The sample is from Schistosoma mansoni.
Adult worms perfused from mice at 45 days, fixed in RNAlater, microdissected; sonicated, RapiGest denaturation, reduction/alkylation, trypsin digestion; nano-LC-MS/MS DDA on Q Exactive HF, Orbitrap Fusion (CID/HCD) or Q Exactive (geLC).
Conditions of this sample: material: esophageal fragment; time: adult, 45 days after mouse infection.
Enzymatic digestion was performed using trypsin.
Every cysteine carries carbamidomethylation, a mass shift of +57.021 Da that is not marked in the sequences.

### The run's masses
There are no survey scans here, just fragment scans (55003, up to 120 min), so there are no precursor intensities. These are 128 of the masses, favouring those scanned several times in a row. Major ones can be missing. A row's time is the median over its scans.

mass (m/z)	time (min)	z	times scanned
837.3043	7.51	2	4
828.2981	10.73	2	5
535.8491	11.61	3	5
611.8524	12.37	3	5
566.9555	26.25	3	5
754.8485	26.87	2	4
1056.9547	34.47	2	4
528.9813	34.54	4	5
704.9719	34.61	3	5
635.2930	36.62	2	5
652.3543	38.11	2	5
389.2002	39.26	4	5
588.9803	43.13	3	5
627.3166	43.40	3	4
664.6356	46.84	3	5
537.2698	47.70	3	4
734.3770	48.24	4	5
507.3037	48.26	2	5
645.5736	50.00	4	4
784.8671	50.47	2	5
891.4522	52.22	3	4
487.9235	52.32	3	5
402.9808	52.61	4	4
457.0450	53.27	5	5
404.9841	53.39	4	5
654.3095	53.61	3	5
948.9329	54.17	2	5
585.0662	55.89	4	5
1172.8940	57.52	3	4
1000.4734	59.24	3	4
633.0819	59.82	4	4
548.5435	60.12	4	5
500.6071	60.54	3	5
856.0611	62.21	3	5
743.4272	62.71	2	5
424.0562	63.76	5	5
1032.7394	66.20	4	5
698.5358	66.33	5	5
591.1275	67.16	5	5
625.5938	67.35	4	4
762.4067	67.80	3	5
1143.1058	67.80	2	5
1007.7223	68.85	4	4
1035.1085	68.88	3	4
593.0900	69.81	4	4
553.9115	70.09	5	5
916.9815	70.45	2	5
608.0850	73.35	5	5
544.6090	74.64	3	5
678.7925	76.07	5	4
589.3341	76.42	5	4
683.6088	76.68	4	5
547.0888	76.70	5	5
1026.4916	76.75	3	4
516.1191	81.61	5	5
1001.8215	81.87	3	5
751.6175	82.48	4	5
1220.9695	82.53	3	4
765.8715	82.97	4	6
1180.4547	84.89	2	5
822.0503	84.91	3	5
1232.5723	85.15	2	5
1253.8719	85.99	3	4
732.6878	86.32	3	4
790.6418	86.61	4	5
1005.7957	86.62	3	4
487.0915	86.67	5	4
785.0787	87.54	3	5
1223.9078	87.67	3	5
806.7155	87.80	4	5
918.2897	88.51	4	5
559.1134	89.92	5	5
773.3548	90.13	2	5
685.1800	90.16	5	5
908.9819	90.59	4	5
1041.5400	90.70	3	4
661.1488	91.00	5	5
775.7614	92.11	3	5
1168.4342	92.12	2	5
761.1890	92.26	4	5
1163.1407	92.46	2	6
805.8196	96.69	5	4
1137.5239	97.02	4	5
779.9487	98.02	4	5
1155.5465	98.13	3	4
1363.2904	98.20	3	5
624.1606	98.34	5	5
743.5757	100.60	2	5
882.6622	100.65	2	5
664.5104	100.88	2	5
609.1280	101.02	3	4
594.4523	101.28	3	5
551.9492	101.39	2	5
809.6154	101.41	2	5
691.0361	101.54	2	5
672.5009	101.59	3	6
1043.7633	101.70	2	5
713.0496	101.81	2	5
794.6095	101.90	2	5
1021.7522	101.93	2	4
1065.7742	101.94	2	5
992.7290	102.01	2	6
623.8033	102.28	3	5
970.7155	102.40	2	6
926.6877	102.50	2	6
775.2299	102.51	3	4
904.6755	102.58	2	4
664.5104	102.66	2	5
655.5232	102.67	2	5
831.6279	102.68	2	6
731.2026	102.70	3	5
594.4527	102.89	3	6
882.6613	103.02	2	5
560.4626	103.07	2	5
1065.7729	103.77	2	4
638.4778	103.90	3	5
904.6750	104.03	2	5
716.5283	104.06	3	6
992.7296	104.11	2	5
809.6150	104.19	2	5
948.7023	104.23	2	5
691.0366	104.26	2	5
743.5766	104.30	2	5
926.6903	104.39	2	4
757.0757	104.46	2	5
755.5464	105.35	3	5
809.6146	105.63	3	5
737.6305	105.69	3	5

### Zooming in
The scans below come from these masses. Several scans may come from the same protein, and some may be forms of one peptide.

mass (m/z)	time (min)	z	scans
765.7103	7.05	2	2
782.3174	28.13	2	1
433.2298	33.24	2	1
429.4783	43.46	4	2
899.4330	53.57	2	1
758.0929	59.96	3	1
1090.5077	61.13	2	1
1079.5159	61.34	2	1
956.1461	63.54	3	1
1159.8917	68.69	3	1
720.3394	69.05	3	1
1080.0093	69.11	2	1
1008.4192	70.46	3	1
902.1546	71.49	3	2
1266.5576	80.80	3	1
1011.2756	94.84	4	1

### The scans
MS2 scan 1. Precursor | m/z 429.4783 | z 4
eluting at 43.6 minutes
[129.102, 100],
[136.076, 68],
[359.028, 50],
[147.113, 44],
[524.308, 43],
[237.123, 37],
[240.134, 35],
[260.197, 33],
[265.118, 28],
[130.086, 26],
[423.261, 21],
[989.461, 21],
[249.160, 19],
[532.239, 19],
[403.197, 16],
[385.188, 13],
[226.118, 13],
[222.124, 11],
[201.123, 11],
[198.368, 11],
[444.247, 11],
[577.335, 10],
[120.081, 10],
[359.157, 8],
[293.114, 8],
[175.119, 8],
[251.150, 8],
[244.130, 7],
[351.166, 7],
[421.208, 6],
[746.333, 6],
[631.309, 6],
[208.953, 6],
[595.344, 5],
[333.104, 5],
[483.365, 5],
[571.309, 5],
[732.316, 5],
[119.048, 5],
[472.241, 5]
Candidates, best first:
1. EKYEVDKDIATYIK, very likely, 90%
Annotated peaks: 129.10 = y1-18, 130.09 = y1-17, 136.08 = immonium Y, 147.11 = y1, 237.12 = int(TY-28), 240.13 = b2-18, 244.13 = int(DK), 260.20 = y2, 265.12 = int(TY), 293.11 = int(YE), 359.16 = int(DKD), 403.20 = b3-18, 421.21 = b3, 423.26 = y3, 472.24 = int(EVDK), 524.31 = y4, 532.24 = b4-18, 577.34 = y5-18, 595.34 = y5, 631.31 = b5-18, 746.33 = b6-18, 989.46 = b8-18

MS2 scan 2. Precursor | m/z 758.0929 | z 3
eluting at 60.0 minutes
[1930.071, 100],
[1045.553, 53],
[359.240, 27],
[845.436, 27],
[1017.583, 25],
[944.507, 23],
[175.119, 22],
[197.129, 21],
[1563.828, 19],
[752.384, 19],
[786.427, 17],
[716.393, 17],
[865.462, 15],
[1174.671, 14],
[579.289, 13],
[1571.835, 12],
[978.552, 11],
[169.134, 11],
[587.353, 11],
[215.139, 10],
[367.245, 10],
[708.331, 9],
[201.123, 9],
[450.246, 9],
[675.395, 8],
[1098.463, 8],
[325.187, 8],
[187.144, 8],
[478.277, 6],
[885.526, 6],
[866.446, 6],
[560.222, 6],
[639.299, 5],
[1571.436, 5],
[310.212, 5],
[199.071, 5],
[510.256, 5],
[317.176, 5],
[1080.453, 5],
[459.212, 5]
Candidates, best first:
1. LTQPLRPPNPLTVEEIDALR, near certain, 99%
Annotated peaks: 175.12 = y1, 187.14 = a2, 197.13 = b2-18, 201.12 = int(TV), 215.14 = b2, 325.19 = b3-18, 359.24 = y3, 367.25 = int(PLR), 459.21 = int(TVEE), 587.35 = y5, 675.40 = int(PLRPPN), 716.39 = y6, 845.44 = y7, 885.53 = b8-18, 944.51 = y8, 1017.58 = b9, 1045.55 = y9, 1563.83 = y14, 1930.07 = y17

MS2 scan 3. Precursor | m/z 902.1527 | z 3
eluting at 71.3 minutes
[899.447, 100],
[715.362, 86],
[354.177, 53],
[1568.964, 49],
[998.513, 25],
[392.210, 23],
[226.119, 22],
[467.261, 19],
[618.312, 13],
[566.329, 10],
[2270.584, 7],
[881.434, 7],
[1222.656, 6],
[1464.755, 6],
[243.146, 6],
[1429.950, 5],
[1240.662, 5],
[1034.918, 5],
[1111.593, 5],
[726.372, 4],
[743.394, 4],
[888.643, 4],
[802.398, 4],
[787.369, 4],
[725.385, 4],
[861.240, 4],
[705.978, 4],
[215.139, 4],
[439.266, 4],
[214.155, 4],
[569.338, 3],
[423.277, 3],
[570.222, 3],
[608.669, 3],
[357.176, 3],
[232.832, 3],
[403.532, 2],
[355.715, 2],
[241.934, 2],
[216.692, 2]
Candidates, best first:
1. ELTLTNAGLDIVPQQIVPSPPGTESK, very likely, 90%
Annotated peaks: 215.14 = a2, 226.12 = int(PQ), 354.18 = int(PQQ), 357.18 = int(AGLD), 467.26 = int(PQQI), 566.33 = int(PQQIV), 618.31 = y6, 715.36 = y7, 725.39 = b7-18, 726.37 = b7-17, 743.39 = b7, 802.40 = y8, 881.43 = y9-18, 899.45 = y9, 998.51 = y10, 1111.59 = y11, 1222.66 = b12-18, 1240.66 = b12, 1464.76 = y14

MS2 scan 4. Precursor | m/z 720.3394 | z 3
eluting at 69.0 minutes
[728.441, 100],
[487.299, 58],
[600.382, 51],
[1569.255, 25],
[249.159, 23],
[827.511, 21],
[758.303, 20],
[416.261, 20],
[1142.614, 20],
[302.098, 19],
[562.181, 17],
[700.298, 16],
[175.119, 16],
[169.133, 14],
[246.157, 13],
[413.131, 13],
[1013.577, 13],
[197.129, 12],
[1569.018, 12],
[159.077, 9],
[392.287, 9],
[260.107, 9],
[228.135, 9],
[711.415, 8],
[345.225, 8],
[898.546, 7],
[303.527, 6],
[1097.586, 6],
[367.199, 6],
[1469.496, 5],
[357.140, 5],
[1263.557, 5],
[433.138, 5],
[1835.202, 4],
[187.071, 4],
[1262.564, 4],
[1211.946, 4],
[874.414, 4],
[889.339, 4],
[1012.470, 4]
Candidates, best first:
1. N(+0.98)ADMEPVMQEDAVQIAAVAR, near certain, 98%
Annotated peaks: 159.08 = a2, 169.13 = int(PV-28), 175.12 = y1, 187.07 = b2, 197.13 = int(PV), 228.14 = int(VQ), 246.16 = y2, 260.11 = int(MQ), 302.10 = b3, 345.23 = y3, 416.26 = y4, 433.14 = b4, 487.30 = y5, 562.18 = b5, 600.38 = y6, 700.30 = int(PVMQED), 711.42 = y7-17, 728.44 = y7, 758.30 = b7, 827.51 = y8, 889.34 = b8, 898.55 = y9, 1013.58 = y10, 1142.61 = y11

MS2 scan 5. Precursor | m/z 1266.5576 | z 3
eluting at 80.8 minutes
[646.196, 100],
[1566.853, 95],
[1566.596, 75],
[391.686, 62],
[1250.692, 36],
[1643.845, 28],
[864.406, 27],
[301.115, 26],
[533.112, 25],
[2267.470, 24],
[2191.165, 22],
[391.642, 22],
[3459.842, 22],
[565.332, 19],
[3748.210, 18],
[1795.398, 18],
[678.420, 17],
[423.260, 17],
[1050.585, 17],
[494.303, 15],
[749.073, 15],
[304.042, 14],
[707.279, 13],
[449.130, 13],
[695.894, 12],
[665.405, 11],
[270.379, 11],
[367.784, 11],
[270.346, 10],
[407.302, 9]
Candidates, best first:
1. NADMSDDMQQCAVDTAAQAMTEYSIEKDIAAYIK, toss-up, 60%
Annotated peaks: 301.12 = b3, 423.26 = y3, 494.30 = y4, 565.33 = y5, 678.42 = y6, 1050.59 = y9, 1250.69 = y11, 1643.85 = y14

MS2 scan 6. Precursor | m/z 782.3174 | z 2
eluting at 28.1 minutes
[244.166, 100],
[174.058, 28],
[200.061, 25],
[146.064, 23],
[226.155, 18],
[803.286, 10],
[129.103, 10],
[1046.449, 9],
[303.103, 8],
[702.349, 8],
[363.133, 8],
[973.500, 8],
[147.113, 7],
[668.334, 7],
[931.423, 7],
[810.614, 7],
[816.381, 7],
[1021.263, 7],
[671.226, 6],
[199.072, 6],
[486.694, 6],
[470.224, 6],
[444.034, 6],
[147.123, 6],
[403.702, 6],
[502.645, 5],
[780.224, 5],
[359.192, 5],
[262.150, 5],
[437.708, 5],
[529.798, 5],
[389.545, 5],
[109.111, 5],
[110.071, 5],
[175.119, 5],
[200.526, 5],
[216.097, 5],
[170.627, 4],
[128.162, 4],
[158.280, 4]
Candidates, best first:
1. (+42.01)-MESQDDNNTQDPK, near certain, 99%
Annotated peaks: 129.10 = y1-18, 146.06 = a1, 147.11 = y1, 174.06 = b1, 216.10 = int(SQ), 226.16 = y2-18, 244.17 = y2, 303.10 = b2, 359.19 = y3, 470.22 = y4-17, 702.35 = y6, 816.38 = y7, 931.42 = y8, 1046.45 = y9

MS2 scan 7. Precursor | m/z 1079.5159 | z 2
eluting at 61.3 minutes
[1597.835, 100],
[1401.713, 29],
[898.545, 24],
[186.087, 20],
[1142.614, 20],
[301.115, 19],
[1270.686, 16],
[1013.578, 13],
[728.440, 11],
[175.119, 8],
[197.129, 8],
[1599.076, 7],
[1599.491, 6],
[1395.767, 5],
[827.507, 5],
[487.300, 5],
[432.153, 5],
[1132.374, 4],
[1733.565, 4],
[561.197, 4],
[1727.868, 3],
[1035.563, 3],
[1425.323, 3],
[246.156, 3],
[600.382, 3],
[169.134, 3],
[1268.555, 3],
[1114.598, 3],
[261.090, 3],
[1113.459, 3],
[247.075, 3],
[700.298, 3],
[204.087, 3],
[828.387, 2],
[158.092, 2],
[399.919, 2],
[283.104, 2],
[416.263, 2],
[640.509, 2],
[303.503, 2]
Against scan 4, this peptide measures about 0.98 Da lighter. The peaks in common include scan 4's y4, y5, y6, y7, y8, y9, y10 and y11. Moved by the same mass: scan 4's b2 to 186.09, b3 to 301.12, b4 to 432.15, b5 to 561.20.
Candidates, best first:
1. NADMEPVMQEDAVQIAAVAR, near certain, 99%
Annotated peaks: 158.09 = a2, 169.13 = int(PV-28), 175.12 = y1, 186.09 = b2, 197.13 = int(PV), 246.16 = y2, 247.08 = int(DM), 261.09 = int(ME), 283.10 = b3-18, 301.12 = b3, 416.26 = y4, 432.15 = b4, 487.30 = y5, 561.20 = b5, 600.38 = y6, 700.30 = int(PVMQED), 728.44 = y7, 827.51 = y8, 898.55 = y9, 1013.58 = y10, 1142.61 = y11, 1401.71 = y13, 1597.84 = y15

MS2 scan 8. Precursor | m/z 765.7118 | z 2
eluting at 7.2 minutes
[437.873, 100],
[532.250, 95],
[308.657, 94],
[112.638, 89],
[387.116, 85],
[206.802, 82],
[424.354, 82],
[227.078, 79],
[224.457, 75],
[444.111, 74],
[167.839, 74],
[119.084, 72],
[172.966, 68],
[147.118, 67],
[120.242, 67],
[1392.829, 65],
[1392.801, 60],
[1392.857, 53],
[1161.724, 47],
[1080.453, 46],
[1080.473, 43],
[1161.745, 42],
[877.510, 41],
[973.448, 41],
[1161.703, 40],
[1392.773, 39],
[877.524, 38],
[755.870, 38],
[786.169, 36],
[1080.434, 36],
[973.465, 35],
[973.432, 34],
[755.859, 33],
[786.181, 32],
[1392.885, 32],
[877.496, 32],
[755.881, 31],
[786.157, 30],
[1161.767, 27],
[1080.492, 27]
Candidates, best first: no reliable match

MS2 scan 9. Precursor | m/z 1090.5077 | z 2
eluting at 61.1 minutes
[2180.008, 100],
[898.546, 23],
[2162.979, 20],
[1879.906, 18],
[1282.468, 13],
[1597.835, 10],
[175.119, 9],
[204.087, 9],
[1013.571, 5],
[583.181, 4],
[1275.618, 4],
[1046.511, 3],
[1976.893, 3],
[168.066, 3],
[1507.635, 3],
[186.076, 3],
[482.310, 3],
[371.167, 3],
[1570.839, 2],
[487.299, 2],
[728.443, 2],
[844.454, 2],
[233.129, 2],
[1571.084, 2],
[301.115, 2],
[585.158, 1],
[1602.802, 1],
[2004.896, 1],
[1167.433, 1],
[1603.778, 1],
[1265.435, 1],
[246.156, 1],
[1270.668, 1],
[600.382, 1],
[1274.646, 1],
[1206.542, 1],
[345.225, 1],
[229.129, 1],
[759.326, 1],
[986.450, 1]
Compared with scan 7, this peptide measures about 21.98 Da heavier. The peaks in common include that scan's y1, y2, y5, y6, y7, y9, y10 and y15. Shifted by that mass: that scan's b5 to 583.18.
Candidates, best first:
1. NADMEPVMQEDAVQIAAVAR + a sodium ion in place of a proton (+21.982 Da) (site open), very likely, 90%
Annotated peaks: 175.12 = y1, 229.13 = y2-17, 246.16 = y2, 301.12 = b3, 345.23 = y3, 487.30 = y5, 583.18 = b5, 600.38 = y6, 728.44 = y7, 898.55 = y9, 1013.57 = y10, 1167.43 = b10, 1265.44 = b11-17, 1270.67 = y12, 1282.47 = b11, 1597.84 = y15, 1879.91 = y17, 1976.89 = y18-18, 2180.01 = precursor

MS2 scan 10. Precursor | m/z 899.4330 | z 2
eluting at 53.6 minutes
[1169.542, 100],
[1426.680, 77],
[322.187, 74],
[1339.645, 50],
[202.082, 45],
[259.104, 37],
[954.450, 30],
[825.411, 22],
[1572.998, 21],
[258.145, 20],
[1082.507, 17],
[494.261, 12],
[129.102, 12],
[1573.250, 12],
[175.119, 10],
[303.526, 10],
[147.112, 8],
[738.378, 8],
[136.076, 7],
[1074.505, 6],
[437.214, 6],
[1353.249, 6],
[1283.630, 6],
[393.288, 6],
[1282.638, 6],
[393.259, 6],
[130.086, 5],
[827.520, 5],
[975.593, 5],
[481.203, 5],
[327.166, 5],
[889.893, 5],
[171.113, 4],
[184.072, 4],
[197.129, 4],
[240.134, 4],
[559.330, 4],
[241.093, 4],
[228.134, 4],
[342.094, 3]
Candidates, best first:
1. NSGLSGLSQESTSLDFR, near certain, 99%
Annotated peaks: 171.11 = int(GL), 175.12 = y1, 184.07 = b2-18, 202.08 = b2, 240.13 = int(SGL-18), 241.09 = b3-18, 258.15 = int(SGL), 259.10 = b3, 322.19 = y2, 437.21 = y3, 738.38 = y6, 825.41 = y7, 954.45 = y8, 1082.51 = y9, 1169.54 = y10, 1282.64 = y11, 1283.63 = y11 isotope, 1339.65 = y12, 1426.68 = y13

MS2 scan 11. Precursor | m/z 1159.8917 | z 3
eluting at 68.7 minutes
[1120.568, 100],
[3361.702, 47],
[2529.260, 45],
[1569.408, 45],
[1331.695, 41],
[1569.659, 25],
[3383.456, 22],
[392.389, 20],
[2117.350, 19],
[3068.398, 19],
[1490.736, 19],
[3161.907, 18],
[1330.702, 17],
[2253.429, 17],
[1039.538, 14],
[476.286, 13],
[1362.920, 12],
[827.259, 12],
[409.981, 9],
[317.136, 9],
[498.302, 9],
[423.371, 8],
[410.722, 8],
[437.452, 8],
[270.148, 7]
Candidates, best first:
1. IDCSTDGSLPPAPISFSIECPLPPTAVVEHDR, toss-up, 60%
Annotated peaks: 476.29 = int(PPAPI), 1120.57 = y10, 1330.70 = y12, 1490.74 = y13, 2529.26 = y23

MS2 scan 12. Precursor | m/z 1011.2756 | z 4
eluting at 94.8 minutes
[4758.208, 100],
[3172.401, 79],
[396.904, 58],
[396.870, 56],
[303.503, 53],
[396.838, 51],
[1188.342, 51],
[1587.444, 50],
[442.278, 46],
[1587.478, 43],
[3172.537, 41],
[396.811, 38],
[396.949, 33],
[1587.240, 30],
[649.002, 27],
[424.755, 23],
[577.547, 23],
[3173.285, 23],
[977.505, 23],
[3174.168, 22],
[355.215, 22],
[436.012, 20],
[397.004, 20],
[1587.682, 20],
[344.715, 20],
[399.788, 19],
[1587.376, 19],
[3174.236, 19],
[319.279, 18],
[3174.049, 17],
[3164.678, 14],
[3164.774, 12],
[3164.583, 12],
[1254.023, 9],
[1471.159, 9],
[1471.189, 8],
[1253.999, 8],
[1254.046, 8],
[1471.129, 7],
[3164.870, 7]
Candidates, best first: no reliable match

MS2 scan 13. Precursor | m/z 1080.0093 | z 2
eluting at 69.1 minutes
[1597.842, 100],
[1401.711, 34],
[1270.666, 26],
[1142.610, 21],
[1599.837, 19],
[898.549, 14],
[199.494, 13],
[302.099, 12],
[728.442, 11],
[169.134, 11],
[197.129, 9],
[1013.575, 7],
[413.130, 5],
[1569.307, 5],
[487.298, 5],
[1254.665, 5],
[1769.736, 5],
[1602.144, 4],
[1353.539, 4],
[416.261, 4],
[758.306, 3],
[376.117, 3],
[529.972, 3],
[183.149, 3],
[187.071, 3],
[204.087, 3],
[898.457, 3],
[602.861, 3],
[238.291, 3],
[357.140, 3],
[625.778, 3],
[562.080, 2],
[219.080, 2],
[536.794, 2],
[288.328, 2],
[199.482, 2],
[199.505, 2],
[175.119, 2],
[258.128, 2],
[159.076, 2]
Same neutral mass as scan 4, at another charge and at about the same time. The peaks in common include that scan's b7, y1, y4, y5, y7, y9, y10 and y11.
Candidates, best first:
1. N(+0.98)ADMEPVMQEDAVQIAAVAR, near certain, 98%
Annotated peaks: 159.08 = a2, 169.13 = int(PV-28), 175.12 = y1, 187.07 = b2, 197.13 = int(PV), 302.10 = b3, 376.12 = int(DME), 416.26 = y4, 487.30 = y5, 728.44 = y7, 758.31 = b7, 898.55 = y9, 1013.58 = y10, 1142.61 = y11, 1270.67 = y12, 1401.71 = y13, 1597.84 = y15

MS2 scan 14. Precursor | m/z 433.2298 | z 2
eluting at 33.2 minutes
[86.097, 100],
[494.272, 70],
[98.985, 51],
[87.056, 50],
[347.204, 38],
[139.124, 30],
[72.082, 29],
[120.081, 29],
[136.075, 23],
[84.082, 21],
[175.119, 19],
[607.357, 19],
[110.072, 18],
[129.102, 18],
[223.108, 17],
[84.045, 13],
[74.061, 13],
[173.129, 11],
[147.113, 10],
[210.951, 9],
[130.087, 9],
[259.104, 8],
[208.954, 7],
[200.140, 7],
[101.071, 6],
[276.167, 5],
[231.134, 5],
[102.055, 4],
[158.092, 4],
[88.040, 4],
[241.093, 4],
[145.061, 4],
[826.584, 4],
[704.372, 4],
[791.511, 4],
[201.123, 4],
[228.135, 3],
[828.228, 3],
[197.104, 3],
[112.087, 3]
Candidates, best first:
1. GSNLFATR, near certain, 99%
Annotated peaks: 74.06 = immonium T, 86.10 = immonium L/I, 87.06 = immonium N, 112.09 = immonium R-17, 120.08 = immonium F, 145.06 = b2, 158.09 = y1-17, 175.12 = y1, 200.14 = int(NL-28), 228.14 = int(NL), 241.09 = b3-18, 259.10 = b3, 276.17 = y2, 347.20 = y3, 494.27 = y4, 607.36 = y5, 704.37 = y6-17

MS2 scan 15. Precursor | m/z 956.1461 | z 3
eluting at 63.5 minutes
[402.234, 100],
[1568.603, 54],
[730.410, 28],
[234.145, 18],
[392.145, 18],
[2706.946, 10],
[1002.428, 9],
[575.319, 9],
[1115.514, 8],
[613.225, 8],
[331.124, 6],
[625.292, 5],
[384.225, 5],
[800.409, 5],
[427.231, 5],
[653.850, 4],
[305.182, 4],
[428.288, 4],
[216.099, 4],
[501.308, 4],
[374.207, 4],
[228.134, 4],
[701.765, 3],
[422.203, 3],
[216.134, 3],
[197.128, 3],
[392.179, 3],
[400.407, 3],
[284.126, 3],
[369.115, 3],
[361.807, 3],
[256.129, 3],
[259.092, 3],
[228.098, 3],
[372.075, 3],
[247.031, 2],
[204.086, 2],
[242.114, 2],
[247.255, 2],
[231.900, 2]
Candidates, best first:
1. LGQGASQMDNLLLSQDSTFQGATVPASK at M+2, very likely, 90%
Annotated peaks: 197.13 = int(VP), 216.10 = int(SQ), 216.13 = y2-18, 228.13 = int(NL), 234.15 = y2, 256.13 = int(PAS), 305.18 = y3, 331.12 = int(SQD), 384.23 = y4-18, 402.23 = y4, 427.23 = b5, 501.31 = y5, 625.29 = b7-17, 730.41 = y8, 1002.43 = b10, 1115.51 = b11

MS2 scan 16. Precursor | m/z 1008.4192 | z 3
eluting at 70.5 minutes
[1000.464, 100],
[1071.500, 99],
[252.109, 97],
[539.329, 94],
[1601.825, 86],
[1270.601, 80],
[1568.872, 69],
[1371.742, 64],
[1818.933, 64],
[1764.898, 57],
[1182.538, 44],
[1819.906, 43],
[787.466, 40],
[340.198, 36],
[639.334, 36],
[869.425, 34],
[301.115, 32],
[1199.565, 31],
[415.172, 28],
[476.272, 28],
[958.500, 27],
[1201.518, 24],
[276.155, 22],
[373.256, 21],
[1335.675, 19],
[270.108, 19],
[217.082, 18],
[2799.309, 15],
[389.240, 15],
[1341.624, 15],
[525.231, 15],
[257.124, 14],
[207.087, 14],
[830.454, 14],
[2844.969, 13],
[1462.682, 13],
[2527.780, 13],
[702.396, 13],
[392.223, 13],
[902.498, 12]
Candidates, best first:
1. NADMSDDMQQCAVDTAAQAMTEYSIEK, very likely, 90%
Annotated peaks: 276.16 = y2, 301.12 = b3, 389.24 = y3, 476.27 = y4, 639.33 = y5, 869.43 = y7, 1000.46 = y8, 1071.50 = y9, 1182.54 = y10-17, 1199.57 = y10, 1270.60 = y11, 1341.62 = y12

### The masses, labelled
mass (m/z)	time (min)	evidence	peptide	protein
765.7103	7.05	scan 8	unlabelled	-
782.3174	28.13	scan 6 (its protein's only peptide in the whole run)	(+42.01)-MESQDDNNTQDPK	Dpy30-related (G4M195) (rests on one peptide)
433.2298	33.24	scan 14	GSNLFATR	Nonsense-mediated mRNA decay protein 1 (Rent1),putative (A0A3Q0KGP9)
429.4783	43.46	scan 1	EKYEVDKDIATYIK	Dynein light chain (A0A3Q0KUT2)
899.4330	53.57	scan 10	NSGLSGLSQESTSLDFR	Nonsense-mediated mRNA decay protein 1 (Rent1),putative (A0A3Q0KGP9)
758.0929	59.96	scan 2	LTQPLRPPNPLTVEEIDALR	ZP domain-containing protein (G4LWV6)
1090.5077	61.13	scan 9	NADMEPVMQEDAVQIAAVAR plus a sodium ion in place of a proton (+21.982 Da), site not determined	Dynein light chain (A0A3Q0KUT2)
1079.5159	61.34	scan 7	NADMEPVMQEDAVQIAAVAR	Dynein light chain (A0A3Q0KUT2)
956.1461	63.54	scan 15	LGQGASQMDNLLLSQDSTFQGATVPASK at M+2	Nonsense-mediated mRNA decay protein 1 (Rent1),putative (A0A3Q0KGP9)
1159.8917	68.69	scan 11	IDCSTDGSLPPAPISFSIECPLPPTAVVEHDR (uncertain)	ZP domain-containing protein (G4LWV6), if the peptide is right
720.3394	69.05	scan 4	N(+0.98)ADMEPVMQEDAVQIAAVAR	Dynein light chain (A0A3Q0KUT2)
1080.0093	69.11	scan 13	N(+0.98)ADMEPVMQEDAVQIAAVAR	Dynein light chain (A0A3Q0KUT2)
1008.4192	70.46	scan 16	NADMSDDMQQCAVDTAAQAMTEYSIEK	Dynein light chain (A0A5K4F8Q6)
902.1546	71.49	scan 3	ELTLTNAGLDIVPQQIVPSPPGTESK	ZP domain-containing protein (G4LWV6)
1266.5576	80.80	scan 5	NADMSDDMQQCAVDTAAQAMTEYSIEKDIAAYIK (uncertain)	Dynein light chain (A0A5K4F8Q6), if the peptide is right
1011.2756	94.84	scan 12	unlabelled	-

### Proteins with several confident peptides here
- Scans 1, 4, 7, 9 and 13: 2 peptides of Dynein light chain (A0A3Q0KUT2). These scans cover residues 10-43 of its 89 residues.
- Scans 2 and 3: 2 peptides of ZP domain-containing protein (G4LWV6). These scans cover residues 336-355 and 372-397 of its 780 residues. Scan 11 may belong here too.
- Scans 10, 14 and 15: 3 peptides of Nonsense-mediated mRNA decay protein 1 (Rent1),putative (A0A3Q0KGP9). These scans cover residues 1227-1271 and 1277-1284 of its 1325 residues.